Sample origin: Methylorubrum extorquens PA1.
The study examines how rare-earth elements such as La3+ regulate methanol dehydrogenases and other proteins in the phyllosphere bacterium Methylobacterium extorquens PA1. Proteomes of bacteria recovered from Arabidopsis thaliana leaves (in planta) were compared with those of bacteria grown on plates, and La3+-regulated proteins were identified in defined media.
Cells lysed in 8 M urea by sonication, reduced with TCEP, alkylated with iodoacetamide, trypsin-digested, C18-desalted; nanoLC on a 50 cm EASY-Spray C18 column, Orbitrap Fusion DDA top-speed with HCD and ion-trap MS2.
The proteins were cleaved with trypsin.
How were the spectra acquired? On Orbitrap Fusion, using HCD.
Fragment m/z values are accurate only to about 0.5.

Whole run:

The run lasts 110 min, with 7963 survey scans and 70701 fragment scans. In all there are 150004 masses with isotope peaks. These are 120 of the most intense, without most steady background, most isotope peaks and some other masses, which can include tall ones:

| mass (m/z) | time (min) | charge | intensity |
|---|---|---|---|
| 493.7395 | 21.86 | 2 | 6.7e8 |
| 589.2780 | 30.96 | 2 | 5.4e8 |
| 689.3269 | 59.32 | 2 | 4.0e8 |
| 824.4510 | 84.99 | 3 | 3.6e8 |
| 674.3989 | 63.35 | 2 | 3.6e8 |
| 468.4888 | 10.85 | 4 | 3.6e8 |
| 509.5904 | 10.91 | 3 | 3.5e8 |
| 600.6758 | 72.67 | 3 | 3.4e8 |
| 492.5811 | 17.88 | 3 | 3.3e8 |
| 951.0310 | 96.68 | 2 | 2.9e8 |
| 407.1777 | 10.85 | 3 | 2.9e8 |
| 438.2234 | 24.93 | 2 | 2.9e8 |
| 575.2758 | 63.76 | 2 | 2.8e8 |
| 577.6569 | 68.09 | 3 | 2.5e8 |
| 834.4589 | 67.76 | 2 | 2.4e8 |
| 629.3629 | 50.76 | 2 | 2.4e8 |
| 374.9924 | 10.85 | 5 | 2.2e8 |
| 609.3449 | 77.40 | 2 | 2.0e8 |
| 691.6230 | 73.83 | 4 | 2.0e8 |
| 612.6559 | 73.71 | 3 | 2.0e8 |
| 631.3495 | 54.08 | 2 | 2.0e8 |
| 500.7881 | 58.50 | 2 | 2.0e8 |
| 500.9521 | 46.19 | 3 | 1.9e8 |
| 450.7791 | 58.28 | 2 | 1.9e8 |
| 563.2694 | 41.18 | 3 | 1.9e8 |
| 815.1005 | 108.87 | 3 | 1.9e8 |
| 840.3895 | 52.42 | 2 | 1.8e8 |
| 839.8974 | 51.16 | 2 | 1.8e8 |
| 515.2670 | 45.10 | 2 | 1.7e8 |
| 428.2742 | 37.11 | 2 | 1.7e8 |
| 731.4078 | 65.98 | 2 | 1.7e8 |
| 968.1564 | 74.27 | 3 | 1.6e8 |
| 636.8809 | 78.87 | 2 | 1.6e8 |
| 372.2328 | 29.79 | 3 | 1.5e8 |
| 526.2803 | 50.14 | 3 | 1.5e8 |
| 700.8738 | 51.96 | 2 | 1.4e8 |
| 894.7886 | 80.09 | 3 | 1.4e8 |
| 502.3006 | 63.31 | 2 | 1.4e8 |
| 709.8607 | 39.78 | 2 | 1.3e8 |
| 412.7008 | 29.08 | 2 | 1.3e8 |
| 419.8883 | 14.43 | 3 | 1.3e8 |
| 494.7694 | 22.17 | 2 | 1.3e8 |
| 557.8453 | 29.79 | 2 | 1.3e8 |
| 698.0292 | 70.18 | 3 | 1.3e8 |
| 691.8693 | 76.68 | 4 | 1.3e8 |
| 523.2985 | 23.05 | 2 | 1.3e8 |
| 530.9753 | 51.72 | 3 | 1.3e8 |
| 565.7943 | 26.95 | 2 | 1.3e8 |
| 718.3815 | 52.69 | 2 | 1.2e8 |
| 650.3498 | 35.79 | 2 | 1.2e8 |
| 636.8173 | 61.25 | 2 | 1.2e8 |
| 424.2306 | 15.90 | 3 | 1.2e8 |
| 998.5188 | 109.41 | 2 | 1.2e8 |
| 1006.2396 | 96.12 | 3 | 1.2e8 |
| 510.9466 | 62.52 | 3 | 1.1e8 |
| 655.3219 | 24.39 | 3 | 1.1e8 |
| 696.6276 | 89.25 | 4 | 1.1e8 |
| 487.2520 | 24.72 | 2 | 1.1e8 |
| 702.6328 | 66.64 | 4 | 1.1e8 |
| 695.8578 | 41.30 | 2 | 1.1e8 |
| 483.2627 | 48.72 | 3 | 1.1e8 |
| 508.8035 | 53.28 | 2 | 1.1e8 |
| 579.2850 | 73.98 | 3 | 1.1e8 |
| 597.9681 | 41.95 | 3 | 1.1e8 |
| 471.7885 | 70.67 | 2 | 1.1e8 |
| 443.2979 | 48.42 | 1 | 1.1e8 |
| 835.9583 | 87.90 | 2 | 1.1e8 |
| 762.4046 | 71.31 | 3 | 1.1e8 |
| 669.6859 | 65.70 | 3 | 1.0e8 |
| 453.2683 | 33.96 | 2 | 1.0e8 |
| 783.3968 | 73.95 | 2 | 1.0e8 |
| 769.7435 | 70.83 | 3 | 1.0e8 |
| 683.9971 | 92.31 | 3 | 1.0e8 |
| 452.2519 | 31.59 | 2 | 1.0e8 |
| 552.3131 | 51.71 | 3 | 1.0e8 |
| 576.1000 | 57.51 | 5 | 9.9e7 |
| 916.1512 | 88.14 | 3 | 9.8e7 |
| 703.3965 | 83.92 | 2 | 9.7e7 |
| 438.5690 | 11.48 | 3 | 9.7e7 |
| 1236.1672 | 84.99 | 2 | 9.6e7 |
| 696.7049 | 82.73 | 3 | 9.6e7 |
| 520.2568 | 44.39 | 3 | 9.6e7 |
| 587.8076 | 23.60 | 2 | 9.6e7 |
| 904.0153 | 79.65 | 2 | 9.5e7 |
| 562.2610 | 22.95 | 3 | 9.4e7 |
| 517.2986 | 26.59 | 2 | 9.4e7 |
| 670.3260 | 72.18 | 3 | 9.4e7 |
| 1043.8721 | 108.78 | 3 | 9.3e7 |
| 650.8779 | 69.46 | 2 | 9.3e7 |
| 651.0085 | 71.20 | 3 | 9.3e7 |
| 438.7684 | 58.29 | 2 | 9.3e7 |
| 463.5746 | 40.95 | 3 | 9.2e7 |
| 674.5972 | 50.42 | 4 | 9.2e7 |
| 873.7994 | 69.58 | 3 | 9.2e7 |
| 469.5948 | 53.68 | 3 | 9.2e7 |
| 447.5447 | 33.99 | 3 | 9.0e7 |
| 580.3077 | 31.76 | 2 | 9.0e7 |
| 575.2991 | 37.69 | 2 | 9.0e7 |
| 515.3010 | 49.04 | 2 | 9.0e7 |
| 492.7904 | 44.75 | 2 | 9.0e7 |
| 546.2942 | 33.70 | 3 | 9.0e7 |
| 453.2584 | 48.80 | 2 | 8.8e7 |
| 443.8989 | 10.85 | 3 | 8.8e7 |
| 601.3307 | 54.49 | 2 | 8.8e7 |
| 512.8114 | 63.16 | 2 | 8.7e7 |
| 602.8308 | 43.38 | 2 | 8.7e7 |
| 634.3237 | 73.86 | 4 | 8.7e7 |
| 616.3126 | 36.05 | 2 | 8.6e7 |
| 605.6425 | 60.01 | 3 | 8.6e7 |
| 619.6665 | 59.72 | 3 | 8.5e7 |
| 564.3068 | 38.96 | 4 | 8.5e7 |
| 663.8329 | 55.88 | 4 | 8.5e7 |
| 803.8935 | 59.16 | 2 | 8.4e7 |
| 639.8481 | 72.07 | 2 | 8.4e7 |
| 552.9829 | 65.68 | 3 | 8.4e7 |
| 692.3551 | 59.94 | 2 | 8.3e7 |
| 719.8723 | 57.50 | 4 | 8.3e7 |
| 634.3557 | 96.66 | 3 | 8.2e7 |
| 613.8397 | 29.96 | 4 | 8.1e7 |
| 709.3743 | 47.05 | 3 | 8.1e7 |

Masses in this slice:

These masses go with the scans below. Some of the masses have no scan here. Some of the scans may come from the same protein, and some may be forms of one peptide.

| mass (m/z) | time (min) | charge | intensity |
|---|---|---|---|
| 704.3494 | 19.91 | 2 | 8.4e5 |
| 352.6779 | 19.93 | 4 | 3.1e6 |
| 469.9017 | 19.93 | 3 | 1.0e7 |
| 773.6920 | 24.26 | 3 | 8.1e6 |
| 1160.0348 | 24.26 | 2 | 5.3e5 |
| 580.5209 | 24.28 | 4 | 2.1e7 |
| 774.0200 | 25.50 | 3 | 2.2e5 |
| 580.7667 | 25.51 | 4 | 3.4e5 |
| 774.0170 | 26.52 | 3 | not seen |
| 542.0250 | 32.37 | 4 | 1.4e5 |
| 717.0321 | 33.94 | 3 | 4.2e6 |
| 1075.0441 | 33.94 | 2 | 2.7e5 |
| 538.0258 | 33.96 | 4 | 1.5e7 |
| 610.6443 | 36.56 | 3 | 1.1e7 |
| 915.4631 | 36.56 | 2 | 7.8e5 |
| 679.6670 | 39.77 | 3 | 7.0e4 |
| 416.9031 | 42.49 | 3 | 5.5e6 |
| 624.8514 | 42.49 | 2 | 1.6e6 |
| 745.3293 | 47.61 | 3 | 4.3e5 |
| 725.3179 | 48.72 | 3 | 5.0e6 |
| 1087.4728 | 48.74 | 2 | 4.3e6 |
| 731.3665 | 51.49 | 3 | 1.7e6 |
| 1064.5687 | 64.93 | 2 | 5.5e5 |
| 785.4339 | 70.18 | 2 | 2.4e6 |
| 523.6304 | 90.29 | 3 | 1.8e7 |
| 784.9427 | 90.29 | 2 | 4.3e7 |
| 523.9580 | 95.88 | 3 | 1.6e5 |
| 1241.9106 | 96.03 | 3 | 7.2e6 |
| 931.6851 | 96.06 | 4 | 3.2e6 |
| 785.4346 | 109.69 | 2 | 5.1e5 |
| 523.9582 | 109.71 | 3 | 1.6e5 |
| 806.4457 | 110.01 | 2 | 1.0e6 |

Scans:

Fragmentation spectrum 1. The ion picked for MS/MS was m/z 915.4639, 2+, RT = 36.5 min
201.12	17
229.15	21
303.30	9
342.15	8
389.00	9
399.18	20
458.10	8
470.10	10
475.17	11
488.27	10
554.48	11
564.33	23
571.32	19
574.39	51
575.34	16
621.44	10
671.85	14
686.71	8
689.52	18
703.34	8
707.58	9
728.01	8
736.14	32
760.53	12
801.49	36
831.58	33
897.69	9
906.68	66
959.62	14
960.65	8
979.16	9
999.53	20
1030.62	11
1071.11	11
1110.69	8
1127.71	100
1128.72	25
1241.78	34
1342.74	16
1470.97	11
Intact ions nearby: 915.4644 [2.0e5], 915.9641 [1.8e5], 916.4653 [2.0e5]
Likeliest peptide: EVMGATNPAQAADGTIRK [0.99]
Peak labels: {"201.12": "a2", "229.15": "b2", "303.30": "y2", "342.15": "b3-18", "399.18": "b4-18", "488.27": "b5", "564.33": "y11^2", "571.32": "b6-18", "574.39": "y5", "575.34": "y5 M+1", "621.44": "y12^2", "671.85": "y13^2", "689.52": "y6", "703.34": "b7", "707.58": "y14^2", "736.14": "y15^2", "760.53": "y7", "801.49": "y16^2", "831.58": "y8", "906.68": "parent-18^2", "959.62": "y9", "960.65": "y9 M+1", "999.53": "b10", "1030.62": "y10", "1110.69": "y11-17", "1127.71": "y11", "1128.72": "y11 M+1", "1241.78": "y12", "1342.74": "y13", "1470.97": "y15"}

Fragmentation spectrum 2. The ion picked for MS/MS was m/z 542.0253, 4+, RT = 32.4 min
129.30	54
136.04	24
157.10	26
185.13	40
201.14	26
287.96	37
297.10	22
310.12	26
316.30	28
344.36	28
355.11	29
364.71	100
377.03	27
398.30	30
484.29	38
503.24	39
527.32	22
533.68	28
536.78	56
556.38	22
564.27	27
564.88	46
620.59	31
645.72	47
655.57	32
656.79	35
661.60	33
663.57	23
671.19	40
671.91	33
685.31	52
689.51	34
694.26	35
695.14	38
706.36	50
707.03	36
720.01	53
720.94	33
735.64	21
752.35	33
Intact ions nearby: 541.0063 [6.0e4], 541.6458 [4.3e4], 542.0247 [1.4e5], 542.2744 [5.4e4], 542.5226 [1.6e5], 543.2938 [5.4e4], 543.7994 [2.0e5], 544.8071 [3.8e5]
Compared with scan 1, the neutral mass is about 335.16 Da heavier. The peaks in common include that scan's y6, y11^2 and y13^2.
Likeliest peptide: YREVM[+15.9949]GATNPAQAADGTIRK [0.90]
Peak labels: {"136.04": "imm(Y)", "344.36": "y10^3", "377.03": "b6^2 or y11^3", "398.30": "y3-18", "556.38": "y5-18", "564.27": "y11^2", "671.91": "y13^2", "689.51": "y6", "752.35": "b6"}

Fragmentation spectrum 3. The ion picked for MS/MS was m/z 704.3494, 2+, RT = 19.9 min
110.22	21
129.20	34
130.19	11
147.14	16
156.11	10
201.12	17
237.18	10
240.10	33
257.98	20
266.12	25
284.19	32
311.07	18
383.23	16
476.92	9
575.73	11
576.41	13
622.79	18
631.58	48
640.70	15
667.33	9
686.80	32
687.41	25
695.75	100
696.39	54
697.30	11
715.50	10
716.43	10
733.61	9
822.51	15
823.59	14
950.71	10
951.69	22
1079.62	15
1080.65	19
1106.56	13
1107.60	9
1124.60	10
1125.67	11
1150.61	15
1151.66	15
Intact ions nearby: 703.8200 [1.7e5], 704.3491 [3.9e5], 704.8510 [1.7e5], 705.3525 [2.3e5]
Likeliest peptide: EQAEKFYEVHK [0.99]
Peak labels: {"110.22": "imm(H)", "129.20": "y1-18", "147.14": "y1", "240.10": "b2-18", "257.98": "b2", "266.12": "y2-18", "284.19": "y2", "311.07": "b3-18", "383.23": "y3", "575.73": "y9^2", "631.58": "b10^2", "695.75": "parent-18^2", "822.51": "y6", "1079.62": "y8", "1106.56": "b9-18", "1107.60": "b9-18 M+1", "1124.60": "b9", "1150.61": "y9"}

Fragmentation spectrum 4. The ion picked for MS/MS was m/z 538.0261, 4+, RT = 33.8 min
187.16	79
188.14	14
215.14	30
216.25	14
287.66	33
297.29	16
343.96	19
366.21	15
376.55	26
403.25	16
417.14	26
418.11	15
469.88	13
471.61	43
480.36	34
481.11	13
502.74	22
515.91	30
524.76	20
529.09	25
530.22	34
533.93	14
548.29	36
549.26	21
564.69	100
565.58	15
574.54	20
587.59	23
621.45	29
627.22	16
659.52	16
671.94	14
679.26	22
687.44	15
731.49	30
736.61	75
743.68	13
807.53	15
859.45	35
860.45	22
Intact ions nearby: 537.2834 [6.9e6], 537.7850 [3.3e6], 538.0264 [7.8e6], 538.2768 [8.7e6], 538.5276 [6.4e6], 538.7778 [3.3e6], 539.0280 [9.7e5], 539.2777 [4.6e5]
Relative to scan 1, this peptide measures about 319.16 Da heavier. Recurring here: that scan's y5, y11^2, y12^2 and y13^2. Moved by the same mass: that scan's b2 to 548.29 (b4 here), b5 to 807.53 (b7 here).
Likeliest peptide: YREVMGATNPAQAADGTIRK [0.99]
Peak labels: {"287.66": "y5^2", "480.36": "y9^2", "515.91": "y10^2", "533.93": "parent-18^4", "548.29": "b4", "564.69": "y11^2", "574.54": "y5", "621.45": "y12^2", "671.94": "y13^2", "679.26": "b5", "807.53": "b7"}

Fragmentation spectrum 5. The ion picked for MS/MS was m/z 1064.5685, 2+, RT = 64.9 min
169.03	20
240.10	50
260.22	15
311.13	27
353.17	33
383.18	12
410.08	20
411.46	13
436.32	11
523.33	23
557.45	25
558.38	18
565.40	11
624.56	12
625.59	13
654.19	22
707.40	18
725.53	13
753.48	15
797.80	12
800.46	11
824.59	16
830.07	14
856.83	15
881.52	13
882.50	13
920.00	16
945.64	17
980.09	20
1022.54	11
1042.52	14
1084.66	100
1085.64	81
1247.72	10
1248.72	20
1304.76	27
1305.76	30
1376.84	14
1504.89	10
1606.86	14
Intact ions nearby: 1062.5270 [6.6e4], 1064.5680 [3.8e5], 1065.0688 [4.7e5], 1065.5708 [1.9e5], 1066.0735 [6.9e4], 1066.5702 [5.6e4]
Likeliest peptide: AVPAALTEAGYPSASANPTVIK [0.90]
Peak labels: {"240.10": "a3", "260.22": "y2", "523.33": "b6", "557.45": "y5", "624.56": "b7 or y12^2", "725.53": "a8 or y7-17", "753.48": "b8", "824.59": "b9", "881.52": "b10", "882.50": "y9-18", "1084.66": "y11", "1085.64": "y11 M+1", "1247.72": "y12", "1304.76": "y13", "1504.89": "y15"}

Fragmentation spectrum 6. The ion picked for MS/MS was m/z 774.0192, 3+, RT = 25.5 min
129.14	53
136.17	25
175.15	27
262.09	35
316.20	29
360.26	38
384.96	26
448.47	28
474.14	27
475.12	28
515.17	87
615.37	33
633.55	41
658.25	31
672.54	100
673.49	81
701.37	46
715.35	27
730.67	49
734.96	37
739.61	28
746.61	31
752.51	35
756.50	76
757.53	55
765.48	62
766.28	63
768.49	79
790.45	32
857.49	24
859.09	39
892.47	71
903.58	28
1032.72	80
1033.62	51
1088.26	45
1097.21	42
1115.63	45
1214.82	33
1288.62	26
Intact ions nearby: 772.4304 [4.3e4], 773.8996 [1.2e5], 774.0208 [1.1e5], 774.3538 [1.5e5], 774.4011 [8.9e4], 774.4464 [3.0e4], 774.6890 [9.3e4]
Likeliest peptide: KQFAESVGEN[+0.9840]TVHGSDSADNAR [0.90]
Peak labels: {"129.14": "b2^2", "175.15": "y1", "360.26": "y3", "475.12": "y4 or b4", "615.37": "y12^2", "633.55": "y6", "766.28": "y15^2", "768.49": "parent-18^3", "790.45": "b7", "859.09": "y17^2", "892.47": "y9", "1032.72": "y20^2"}

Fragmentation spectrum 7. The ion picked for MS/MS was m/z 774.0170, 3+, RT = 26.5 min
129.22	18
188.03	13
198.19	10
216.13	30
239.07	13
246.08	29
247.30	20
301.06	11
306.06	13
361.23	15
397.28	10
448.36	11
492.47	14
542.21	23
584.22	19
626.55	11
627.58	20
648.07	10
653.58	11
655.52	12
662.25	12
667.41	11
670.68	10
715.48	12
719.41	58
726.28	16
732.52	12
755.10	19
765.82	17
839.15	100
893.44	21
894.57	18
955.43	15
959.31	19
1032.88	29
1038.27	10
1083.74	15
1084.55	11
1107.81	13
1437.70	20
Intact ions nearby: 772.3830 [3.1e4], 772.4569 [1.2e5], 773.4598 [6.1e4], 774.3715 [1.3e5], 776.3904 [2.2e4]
Likeliest peptide: KQFAESVGENTVHGSDSADN[+0.9840]AR [0.50]; alternatively none of these [0.50]
Peak labels: {"129.22": "b2^2", "239.07": "b2-18 or y4^2", "246.08": "y2", "361.23": "y3", "765.82": "y15^2", "893.44": "y9", "1032.88": "y20^2", "1038.27": "b20^2"}

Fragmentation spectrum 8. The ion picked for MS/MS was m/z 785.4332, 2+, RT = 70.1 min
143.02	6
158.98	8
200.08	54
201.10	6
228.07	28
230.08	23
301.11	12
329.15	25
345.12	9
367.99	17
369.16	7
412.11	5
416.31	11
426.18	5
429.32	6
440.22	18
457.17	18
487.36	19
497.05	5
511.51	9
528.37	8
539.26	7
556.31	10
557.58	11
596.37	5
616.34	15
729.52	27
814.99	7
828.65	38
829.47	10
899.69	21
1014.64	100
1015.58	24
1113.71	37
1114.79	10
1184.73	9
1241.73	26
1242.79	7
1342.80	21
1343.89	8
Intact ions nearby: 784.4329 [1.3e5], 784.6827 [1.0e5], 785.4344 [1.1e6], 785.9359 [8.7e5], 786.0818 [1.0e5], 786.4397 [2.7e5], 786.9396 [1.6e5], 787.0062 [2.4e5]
Likeliest peptide: NITGAVN[+0.9840]AVIEAAGLR [0.99]
Peak labels: {"200.08": "a2", "228.07": "b2", "301.11": "a3", "329.15": "b3", "345.12": "y3", "416.31": "y4", "429.32": "a5", "440.22": "b5-17", "457.17": "b5", "487.36": "y5", "528.37": "a6", "539.26": "b6-17", "556.31": "b6", "557.58": "y11^2", "616.34": "y6", "729.52": "y7", "828.65": "y8", "829.47": "y8 M+1", "899.69": "y9", "1014.64": "y10", "1015.58": "y10 M+1", "1113.71": "y11", "1114.79": "y11 M+1", "1184.73": "y12", "1241.73": "y13", "1242.79": "y13 M+1", "1342.80": "y14", "1343.89": "y14 M+1"}

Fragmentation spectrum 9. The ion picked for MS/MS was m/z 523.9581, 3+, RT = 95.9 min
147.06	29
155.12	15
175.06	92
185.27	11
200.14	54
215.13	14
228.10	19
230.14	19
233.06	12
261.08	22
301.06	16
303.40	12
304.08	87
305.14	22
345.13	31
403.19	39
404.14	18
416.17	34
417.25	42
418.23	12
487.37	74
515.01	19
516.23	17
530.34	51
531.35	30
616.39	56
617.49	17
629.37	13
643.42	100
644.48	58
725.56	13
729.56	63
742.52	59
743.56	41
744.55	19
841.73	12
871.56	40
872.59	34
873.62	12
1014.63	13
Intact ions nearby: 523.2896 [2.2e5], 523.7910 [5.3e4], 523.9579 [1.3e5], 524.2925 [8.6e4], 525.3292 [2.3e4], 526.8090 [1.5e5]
The same neutral mass as scan 8, at another charge, but 26 min later. Recurring here: scan 8's b2, y3, y4, y5, y6, y7 and y10.
Likeliest peptide: NITGAVN[+0.9840]AVIEAAGLR [0.90]
Peak labels: {"175.06": "y1", "200.14": "a2", "228.10": "b2", "301.06": "a3", "345.13": "y3", "416.17": "y4", "487.37": "y5", "616.39": "y6", "617.49": "y6 M+1", "729.56": "y7", "742.52": "b8", "1014.63": "y10"}

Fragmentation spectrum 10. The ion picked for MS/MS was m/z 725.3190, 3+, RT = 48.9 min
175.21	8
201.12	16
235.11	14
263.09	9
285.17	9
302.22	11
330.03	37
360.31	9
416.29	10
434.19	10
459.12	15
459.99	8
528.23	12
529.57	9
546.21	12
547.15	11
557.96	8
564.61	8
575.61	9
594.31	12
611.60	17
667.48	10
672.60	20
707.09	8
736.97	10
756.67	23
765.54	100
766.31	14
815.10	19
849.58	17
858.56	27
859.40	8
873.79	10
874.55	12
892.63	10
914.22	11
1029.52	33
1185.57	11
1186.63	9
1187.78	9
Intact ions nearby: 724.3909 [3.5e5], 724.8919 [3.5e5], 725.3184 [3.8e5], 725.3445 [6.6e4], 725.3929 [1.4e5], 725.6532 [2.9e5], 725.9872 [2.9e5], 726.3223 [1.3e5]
Likeliest peptide: [-17.0265]-QFAESVGENTVHGSDSADNAR [0.99]
Peak labels: {"175.21": "y1", "302.22": "a3", "330.03": "b3", "360.31": "y3", "416.29": "b8^2", "459.12": "b4", "528.23": "b5-18 or y5-18", "546.21": "y5 or b5", "672.60": "y13^2", "736.97": "y14^2", "765.54": "y15^2", "815.10": "y16^2 or b16^2", "858.56": "y17^2", "1029.52": "y10"}

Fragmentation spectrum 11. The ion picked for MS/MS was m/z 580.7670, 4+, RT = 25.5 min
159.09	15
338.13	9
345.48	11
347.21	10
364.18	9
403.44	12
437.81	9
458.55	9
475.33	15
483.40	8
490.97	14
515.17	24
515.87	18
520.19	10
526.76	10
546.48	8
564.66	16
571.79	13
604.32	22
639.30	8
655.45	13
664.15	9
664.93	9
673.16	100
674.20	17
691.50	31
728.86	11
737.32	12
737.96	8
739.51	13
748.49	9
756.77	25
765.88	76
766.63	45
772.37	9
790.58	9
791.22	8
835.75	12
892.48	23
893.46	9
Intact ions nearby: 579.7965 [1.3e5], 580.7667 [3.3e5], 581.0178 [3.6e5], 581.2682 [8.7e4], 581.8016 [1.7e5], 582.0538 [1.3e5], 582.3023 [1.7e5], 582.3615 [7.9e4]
The same neutral mass as scan 6, at another charge and at about the same time. Shared peaks include that scan's b7, y9 and y15^2.
Likeliest peptide: KQFAESVGEN[+0.9840]TVHGSDSADNAR [0.95]
Peak labels: {"475.33": "y4 or b4", "546.48": "b10^2 or y5", "604.32": "b5", "673.16": "y13^2", "691.50": "b6", "737.32": "y14^2", "748.49": "y7", "765.88": "y15^2", "790.58": "b7", "892.48": "y9", "893.46": "y9 M+1"}

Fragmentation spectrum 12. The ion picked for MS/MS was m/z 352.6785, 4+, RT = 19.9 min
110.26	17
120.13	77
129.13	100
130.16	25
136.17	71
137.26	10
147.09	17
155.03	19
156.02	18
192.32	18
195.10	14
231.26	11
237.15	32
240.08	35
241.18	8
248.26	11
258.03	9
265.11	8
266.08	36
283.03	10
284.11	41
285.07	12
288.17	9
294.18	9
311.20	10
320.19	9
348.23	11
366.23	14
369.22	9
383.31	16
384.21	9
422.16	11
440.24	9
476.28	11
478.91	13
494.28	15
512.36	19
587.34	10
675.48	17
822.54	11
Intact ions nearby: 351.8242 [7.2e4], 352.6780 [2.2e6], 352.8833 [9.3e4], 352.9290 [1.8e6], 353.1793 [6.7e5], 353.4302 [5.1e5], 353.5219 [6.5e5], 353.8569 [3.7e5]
The same neutral mass as scan 3, in a different charge state and at about the same time. Recurring here: scan 3's b2, y1, y2, y3 and y6.
Likeliest peptide: EQAEKFYEVHK [0.99]
Peak labels: {"110.26": "imm(H)", "120.13": "imm(F)", "129.13": "y1-18", "136.17": "imm(Y)", "147.09": "y1", "192.32": "y3^2", "240.08": "b2-18", "258.03": "b2", "266.08": "y2-18", "284.11": "y2", "311.20": "b3-18", "366.23": "y3-17", "383.31": "y3", "494.28": "y4-18", "512.36": "y4", "675.48": "y5", "822.54": "y6"}

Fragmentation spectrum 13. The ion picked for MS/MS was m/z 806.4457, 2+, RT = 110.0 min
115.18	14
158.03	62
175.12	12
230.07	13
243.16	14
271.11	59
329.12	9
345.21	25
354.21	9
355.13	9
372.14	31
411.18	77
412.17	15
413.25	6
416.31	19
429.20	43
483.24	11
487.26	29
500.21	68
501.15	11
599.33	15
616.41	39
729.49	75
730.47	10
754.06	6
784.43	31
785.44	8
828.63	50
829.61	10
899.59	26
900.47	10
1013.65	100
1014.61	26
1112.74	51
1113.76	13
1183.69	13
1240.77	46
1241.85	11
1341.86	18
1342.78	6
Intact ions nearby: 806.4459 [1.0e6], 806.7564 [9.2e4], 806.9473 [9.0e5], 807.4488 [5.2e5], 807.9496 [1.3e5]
Against scan 9, this peptide measures about 42.02 Da heavier. The peaks in common include that scan's y1, y3, y4, y5, y6 and y7. Moved by the same mass: that scan's b8 to 784.43.
Likeliest peptide: [+43.0058]-NITGAVNAVIEAAGLR [0.90]
Peak labels: {"158.03": "b1", "175.12": "y1", "243.16": "a2", "271.11": "b2", "345.21": "y3", "354.21": "b3-18", "355.13": "b3-17", "372.14": "b3", "411.18": "b4-18", "416.31": "y4", "429.20": "b4", "483.24": "b5-17", "487.26": "y5", "500.21": "b5", "501.15": "b5 M+1", "599.33": "b6", "616.41": "y6", "729.49": "y7", "730.47": "y7 M+1", "784.43": "b8", "785.44": "b8 M+1", "828.63": "y8", "829.61": "y8 M+1", "899.59": "y9", "900.47": "y9 M+1", "1013.65": "y10", "1014.61": "y10 M+1", "1112.74": "y11", "1113.76": "y11 M+1", "1183.69": "y12", "1240.77": "y13", "1241.85": "y13 M+1", "1341.86": "y14", "1342.78": "y14 M+1"}

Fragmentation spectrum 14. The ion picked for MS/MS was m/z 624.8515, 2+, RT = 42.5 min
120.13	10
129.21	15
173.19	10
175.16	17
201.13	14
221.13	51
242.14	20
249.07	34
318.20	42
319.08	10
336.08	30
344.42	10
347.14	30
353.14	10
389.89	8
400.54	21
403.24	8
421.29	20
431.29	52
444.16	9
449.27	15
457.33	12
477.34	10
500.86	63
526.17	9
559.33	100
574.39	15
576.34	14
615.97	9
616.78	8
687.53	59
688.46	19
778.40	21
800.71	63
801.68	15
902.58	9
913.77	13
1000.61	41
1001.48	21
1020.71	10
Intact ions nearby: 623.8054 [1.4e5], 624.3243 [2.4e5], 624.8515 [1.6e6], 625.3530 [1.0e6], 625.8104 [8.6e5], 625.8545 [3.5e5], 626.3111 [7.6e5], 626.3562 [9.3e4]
Likeliest peptide: TFSILKPDATR [0.99]
Peak labels: {"120.13": "imm(F)", "175.16": "y1", "221.13": "a2", "249.07": "b2", "318.20": "b3-18", "336.08": "b3", "344.42": "y6^2", "347.14": "y3", "421.29": "a4", "431.29": "b4-18", "444.16": "y4-18", "449.27": "b4", "457.33": "y8^2", "500.86": "y9^2", "559.33": "y5", "574.39": "y10^2", "615.97": "parent-18^2", "687.53": "y6", "688.46": "y6 M+1", "800.71": "y7", "801.68": "y7 M+1", "902.58": "b8", "913.77": "y8", "1000.61": "y9", "1001.48": "y9 M+1"}

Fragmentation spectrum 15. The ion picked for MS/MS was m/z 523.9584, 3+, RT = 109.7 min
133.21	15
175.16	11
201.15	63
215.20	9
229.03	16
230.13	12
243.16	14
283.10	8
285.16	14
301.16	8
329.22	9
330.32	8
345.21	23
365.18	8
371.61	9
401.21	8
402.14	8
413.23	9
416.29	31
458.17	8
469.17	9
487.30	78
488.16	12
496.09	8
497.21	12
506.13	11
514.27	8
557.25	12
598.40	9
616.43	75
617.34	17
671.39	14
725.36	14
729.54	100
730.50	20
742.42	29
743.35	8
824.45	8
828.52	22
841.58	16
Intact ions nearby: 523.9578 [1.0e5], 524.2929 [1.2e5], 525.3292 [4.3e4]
Same precursor as scan 9, but 14 min later. A modification may sit on another residue here, which would move the fragments between the two sites. Recurring here: scan 9's b8, y1, y3, y4, y5, y6 and y7.
Likeliest peptide: N[+0.9840]ITGAVNAVIEAAGLR [0.95]
Peak labels: {"175.16": "y1", "201.15": "a2", "229.03": "b2", "345.21": "y3", "416.29": "y4", "458.17": "b5", "487.30": "y5", "488.16": "y5 M+1", "557.25": "b6 or y11^2", "598.40": "y6-18", "616.43": "y6", "617.34": "y6 M+1", "671.39": "b7 or y14^2", "729.54": "y7", "730.50": "y7 M+1", "742.42": "b8", "743.35": "b8 M+1", "824.45": "b9-17", "828.52": "y8", "841.58": "b9"}

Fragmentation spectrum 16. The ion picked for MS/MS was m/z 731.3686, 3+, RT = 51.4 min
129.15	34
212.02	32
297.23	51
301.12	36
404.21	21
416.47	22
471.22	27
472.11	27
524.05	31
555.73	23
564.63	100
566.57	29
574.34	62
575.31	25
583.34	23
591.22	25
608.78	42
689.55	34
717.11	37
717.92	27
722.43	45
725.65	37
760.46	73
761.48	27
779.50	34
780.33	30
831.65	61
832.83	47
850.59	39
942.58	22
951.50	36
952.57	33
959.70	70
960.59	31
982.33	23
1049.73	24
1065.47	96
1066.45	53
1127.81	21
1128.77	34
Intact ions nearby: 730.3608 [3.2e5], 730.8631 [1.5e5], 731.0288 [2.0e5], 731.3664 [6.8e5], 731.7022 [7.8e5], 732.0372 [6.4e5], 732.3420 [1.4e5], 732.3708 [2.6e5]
Against scan 4, the neutral mass is about 43.01 Da heavier. Shared peaks include scan 4's y5 and y11^2. Shifted by that mass: that scan's b4 to 591.22, b5 to 722.43, b7 to 850.59.
Likeliest peptide: [+43.0058]-YREVMGATNPAQAADGTIRK [0.55]; alternatively none of these [0.45]
Peak labels: {"129.15": "y1-18", "416.47": "y3", "472.11": "y14^3", "555.73": "y11-18^2 or y11-17^2", "564.63": "y11^2", "574.34": "y5", "575.31": "y5 M+1", "591.22": "b4", "689.55": "y6", "717.11": "b13^2", "722.43": "b5", "725.65": "parent-18^3", "760.46": "y7", "779.50": "b6", "831.65": "y8", "850.59": "b7", "942.58": "y9-17", "951.50": "b8", "959.70": "y9", "960.59": "y9 M+1", "1065.47": "b9", "1066.45": "b9 M+1", "1127.81": "y11"}

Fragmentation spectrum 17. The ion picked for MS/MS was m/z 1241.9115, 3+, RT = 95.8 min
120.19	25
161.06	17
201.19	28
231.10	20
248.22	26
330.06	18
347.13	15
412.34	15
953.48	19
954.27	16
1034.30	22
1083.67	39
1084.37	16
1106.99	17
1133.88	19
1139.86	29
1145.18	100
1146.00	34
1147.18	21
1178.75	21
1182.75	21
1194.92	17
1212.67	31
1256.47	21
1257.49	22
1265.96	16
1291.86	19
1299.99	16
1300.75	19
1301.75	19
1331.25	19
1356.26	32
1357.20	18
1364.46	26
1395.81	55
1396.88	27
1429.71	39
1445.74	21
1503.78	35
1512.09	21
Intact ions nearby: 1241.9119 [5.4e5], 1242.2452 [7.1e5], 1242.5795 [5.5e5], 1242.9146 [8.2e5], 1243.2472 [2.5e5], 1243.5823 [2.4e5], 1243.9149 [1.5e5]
Likeliest peptide: QFAESVGENTVHGSDSADNARLEIAQFFNEADIAA [0.60]; alternatively none of these [0.40]
Peak labels: {"120.19": "imm(F)", "161.06": "y2", "248.22": "a2", "330.06": "b3-17", "347.13": "b3", "1083.67": "y20^2 or y31^3", "1212.67": "b34^3 or y23^2", "1299.99": "b25^2", "1331.25": "y25^2", "1364.46": "b26^2"}

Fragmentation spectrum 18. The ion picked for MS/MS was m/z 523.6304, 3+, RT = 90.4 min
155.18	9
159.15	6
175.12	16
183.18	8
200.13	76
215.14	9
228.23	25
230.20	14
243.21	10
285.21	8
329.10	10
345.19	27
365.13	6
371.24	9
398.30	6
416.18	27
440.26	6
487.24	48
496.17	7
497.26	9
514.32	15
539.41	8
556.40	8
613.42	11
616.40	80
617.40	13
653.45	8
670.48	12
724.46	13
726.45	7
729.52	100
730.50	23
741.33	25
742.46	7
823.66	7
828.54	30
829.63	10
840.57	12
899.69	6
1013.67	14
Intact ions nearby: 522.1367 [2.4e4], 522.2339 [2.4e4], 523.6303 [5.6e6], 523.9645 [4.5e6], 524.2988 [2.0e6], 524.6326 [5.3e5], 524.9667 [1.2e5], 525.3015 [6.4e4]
Relative to scan 8, the neutral mass is about 0.98 Da lighter. Recurring here: that scan's b6, y3, y4, y5, y6, y7, y8 and y9.
Likeliest peptide: NITGAVNAVIEAAGLR [0.99]
Peak labels: {"175.12": "y1", "200.13": "a2", "228.23": "b2", "329.10": "b3", "345.19": "y3", "365.13": "y7^2", "371.24": "b8^2", "398.30": "y4-18", "416.18": "y4", "440.26": "b5-17", "487.24": "y5", "539.41": "b6-17", "556.40": "b6", "616.40": "y6", "617.40": "y6 M+1", "653.45": "b7-17", "670.48": "b7", "729.52": "y7", "730.50": "y7 M+1", "741.33": "b8", "742.46": "b8 M+1", "828.54": "y8", "829.63": "y8 M+1", "840.57": "b9", "899.69": "y9", "1013.67": "y10"}

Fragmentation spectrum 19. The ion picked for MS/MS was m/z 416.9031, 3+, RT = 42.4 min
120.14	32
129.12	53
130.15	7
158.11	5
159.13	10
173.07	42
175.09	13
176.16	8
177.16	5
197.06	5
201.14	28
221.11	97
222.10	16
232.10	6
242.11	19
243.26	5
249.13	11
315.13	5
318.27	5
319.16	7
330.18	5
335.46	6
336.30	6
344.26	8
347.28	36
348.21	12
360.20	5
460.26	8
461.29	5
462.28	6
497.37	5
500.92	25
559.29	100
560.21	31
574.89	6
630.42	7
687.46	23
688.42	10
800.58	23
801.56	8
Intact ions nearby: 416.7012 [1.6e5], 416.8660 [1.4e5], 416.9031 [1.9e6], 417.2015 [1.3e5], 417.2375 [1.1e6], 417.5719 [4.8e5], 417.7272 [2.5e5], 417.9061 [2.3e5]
The same neutral mass as scan 14, at another charge and at about the same time. Recurring here: scan 14's b2, y1, y3, y5, y6, y6^2, y7 and y9^2.
Likeliest peptide: TFSILKPDATR [0.99]
Peak labels: {"120.14": "imm(F)", "158.11": "y1-17", "175.09": "y1", "221.11": "a2", "249.13": "b2", "318.27": "b3-18", "330.18": "y3-17", "344.26": "y6^2", "347.28": "y3", "462.28": "y4", "500.92": "y9^2", "559.29": "y5", "560.21": "y5 M+1", "687.46": "y6", "688.42": "y6 M+1", "800.58": "y7", "801.56": "y7 M+1"}

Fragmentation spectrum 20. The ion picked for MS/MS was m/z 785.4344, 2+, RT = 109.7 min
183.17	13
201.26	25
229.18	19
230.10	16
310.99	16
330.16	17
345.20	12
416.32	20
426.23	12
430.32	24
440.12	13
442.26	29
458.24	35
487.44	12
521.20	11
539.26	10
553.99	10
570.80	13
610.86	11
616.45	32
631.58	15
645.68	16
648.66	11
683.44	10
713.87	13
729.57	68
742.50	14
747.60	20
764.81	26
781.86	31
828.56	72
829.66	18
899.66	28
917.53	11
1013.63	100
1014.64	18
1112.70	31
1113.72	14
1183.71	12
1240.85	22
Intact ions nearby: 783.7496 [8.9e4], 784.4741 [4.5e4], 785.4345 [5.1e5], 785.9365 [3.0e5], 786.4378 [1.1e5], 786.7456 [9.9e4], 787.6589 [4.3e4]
The same neutral mass as scan 15, at another charge and at about the same time. The peaks in common include scan 15's b5, b8, y3, y4, y5, y6, y7 and y8.
Likeliest peptide: N[+0.9840]ITGAVNAVIEAAGLR [0.98]
Peak labels: {"201.26": "a2", "229.18": "b2", "330.16": "b3", "345.20": "y3", "416.32": "y4", "430.32": "a5", "458.24": "b5", "487.44": "y5", "539.26": "b6-18", "616.45": "y6", "729.57": "y7", "742.50": "b8", "828.56": "y8", "829.66": "y8 M+1", "899.66": "y9", "1013.63": "y10", "1014.64": "y10 M+1", "1112.70": "y11", "1113.72": "y11 M+1", "1183.71": "y12", "1240.85": "y13"}

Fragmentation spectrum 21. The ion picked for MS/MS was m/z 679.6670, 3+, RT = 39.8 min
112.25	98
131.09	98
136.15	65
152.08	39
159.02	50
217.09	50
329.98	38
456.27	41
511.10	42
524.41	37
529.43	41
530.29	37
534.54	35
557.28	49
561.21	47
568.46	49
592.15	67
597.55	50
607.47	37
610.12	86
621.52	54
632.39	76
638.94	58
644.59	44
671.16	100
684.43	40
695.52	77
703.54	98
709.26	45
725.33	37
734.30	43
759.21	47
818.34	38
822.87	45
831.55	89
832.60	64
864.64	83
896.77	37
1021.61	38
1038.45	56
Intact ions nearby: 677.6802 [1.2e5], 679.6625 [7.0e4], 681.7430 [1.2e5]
Likeliest peptide: YREVM[+15.9949]GATNPAQAADGTIR [0.99]
Peak labels: {"136.15": "imm(Y)", "557.28": "y11^2", "561.21": "y5", "568.46": "b10^2", "632.39": "y6", "695.52": "b5", "703.54": "y7 or b13^2", "831.55": "y8", "1038.45": "b9"}

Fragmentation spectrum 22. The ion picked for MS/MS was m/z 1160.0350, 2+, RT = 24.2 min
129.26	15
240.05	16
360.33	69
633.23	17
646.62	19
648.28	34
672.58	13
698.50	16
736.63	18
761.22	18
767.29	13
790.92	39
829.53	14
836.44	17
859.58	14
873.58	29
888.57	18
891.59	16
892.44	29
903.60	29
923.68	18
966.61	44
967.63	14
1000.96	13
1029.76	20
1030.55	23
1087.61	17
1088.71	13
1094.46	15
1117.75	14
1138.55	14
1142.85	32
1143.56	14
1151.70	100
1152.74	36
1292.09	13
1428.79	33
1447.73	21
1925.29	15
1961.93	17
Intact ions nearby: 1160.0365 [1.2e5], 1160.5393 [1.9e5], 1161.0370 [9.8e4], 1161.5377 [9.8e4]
Against scan 6, this peptide measures about 0.98 Da lighter. Recurring here: scan 6's y3, y6 and y9.
Likeliest peptide: KQFAESVGENTVHGSDSADNAR [0.90]
Peak labels: {"240.05": "b2-17", "360.33": "y3", "633.23": "y6", "672.58": "y13^2", "829.53": "b8-18", "892.44": "y9", "1029.76": "y10"}

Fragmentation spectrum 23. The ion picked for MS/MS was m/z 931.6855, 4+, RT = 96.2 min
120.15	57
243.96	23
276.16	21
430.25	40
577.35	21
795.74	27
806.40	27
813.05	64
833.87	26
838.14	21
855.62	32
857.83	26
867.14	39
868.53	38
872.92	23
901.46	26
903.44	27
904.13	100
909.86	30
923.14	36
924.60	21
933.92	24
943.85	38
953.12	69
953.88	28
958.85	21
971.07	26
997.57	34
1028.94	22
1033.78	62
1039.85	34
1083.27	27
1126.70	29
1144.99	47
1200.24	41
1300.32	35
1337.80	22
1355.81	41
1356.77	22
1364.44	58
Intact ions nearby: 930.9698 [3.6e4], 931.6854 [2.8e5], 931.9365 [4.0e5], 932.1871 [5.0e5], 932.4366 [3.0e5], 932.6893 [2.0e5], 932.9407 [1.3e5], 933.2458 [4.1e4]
Likeliest peptide: QFAESVGENTVHGSDSADNARLEIAQFFNEADIAA [0.60]; alternatively none of these [0.40]
Peak labels: {"120.15": "imm(F)", "276.16": "b2", "867.14": "b25^3", "909.86": "b26^3", "958.85": "b27^3", "997.57": "y9", "1039.85": "y19^2", "1126.70": "y32^3", "1300.32": "b25^2", "1364.44": "b26^2"}

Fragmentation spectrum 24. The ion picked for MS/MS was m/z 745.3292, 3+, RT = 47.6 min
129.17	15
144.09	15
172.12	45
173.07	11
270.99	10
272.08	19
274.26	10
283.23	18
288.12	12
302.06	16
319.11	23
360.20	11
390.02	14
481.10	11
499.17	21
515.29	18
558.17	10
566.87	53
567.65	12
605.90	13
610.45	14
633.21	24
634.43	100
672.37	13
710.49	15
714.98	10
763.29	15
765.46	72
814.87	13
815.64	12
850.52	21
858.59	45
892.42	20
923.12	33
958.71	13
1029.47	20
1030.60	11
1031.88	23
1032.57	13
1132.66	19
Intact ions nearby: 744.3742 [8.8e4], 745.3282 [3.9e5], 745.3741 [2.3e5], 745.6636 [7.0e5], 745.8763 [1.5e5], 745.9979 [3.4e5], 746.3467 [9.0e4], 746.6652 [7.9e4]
Compared with scan 10, this peptide measures about 60.03 Da heavier. The peaks in common include that scan's y3, y10, y15^2 and y17^2.
Likeliest peptide: [+43.0058]-QFAESVGENTVHGSDSADNAR [0.90]
Peak labels: {"144.09": "a1", "172.12": "b1", "302.06": "b2-17", "319.11": "b2", "360.20": "y3", "515.29": "y10^2", "633.21": "y6", "765.46": "y15^2", "814.87": "y16^2", "858.59": "y17^2", "892.42": "y9", "923.12": "y18^2", "958.71": "y19^2", "1029.47": "y10", "1031.88": "y20^2"}

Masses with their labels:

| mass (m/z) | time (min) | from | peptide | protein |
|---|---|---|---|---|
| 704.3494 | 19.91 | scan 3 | EQAEKFYEVHK | ndk |
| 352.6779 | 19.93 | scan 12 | EQAEKFYEVHK | ndk |
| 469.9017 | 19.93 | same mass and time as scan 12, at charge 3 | EQAEKFYEVHK | ndk |
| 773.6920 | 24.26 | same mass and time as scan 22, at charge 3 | KQFAESVGENTVHGSDSADNAR | ndk |
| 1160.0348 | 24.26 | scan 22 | KQFAESVGENTVHGSDSADNAR | ndk |
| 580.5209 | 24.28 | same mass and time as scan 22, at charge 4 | KQFAESVGENTVHGSDSADNAR | ndk |
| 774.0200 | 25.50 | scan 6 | KQFAESVGEN[+0.9840]TVHGSDSADNAR | ndk |
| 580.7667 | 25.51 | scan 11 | KQFAESVGEN[+0.9840]TVHGSDSADNAR | ndk |
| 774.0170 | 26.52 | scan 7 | KQFAESVGENTVHGSDSADN[+0.9840]AR (only a guess) | ndk, if the peptide is right |
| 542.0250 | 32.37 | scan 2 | YREVM[+15.9949]GATNPAQAADGTIRK | ndk |
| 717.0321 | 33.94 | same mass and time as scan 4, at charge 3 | YREVMGATNPAQAADGTIRK | ndk |
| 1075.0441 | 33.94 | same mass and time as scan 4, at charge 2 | YREVMGATNPAQAADGTIRK | ndk |
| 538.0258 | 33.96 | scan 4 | YREVMGATNPAQAADGTIRK | ndk |
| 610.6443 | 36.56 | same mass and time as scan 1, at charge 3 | EVMGATNPAQAADGTIRK | ndk |
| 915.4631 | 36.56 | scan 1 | EVMGATNPAQAADGTIRK | ndk |
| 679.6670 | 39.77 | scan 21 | YREVM[+15.9949]GATNPAQAADGTIR | ndk |
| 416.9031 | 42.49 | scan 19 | TFSILKPDATR | ndk |
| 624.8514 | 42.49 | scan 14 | TFSILKPDATR | ndk |
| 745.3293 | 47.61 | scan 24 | [+43.0058]-QFAESVGENTVHGSDSADNAR | ndk |
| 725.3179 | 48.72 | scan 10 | [-17.0265]-QFAESVGENTVHGSDSADNAR | ndk |
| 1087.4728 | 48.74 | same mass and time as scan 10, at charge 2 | [-17.0265]-QFAESVGENTVHGSDSADNAR | ndk |
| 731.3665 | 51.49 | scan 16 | [+43.0058]-YREVMGATNPAQAADGTIRK (uncertain) | ndk, if the peptide is right |
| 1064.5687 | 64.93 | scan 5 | AVPAALTEAGYPSASANPTVIK | MFS transporter (A0A1S1P8S3) |
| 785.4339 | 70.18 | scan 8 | NITGAVN[+0.9840]AVIEAAGLR | ndk |
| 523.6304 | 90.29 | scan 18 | NITGAVNAVIEAAGLR | ndk |
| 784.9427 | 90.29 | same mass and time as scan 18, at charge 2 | NITGAVNAVIEAAGLR | ndk |
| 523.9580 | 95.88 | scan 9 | NITGAVN[+0.9840]AVIEAAGLR | ndk |
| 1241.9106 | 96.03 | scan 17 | QFAESVGENTVHGSDSADNARLEIAQFFNEADIAA (uncertain) | ndk, if the peptide is right |
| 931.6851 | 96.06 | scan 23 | QFAESVGENTVHGSDSADNARLEIAQFFNEADIAA (uncertain) | ndk, if the peptide is right |
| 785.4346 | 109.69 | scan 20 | N[+0.9840]ITGAVNAVIEAAGLR | ndk |
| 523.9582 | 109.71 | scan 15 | N[+0.9840]ITGAVNAVIEAAGLR | ndk |
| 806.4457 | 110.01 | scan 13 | [+43.0058]-NITGAVNAVIEAAGLR | ndk |

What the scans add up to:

- Scans 1, 2, 3, 4, 6, 8, 9, 10, 11, 12, 13, 14, 15, 18, 19, 20, 21, 22 and 24: 8 peptides of Nucleoside diphosphate kinase (ndk, A9W4A4, Methylorubrum extorquens). These scans cover residues 6-16, 18-33, 45-55 and 86-126 of its 140 residues. Scans 7, 16, 17 and 23 may belong here too.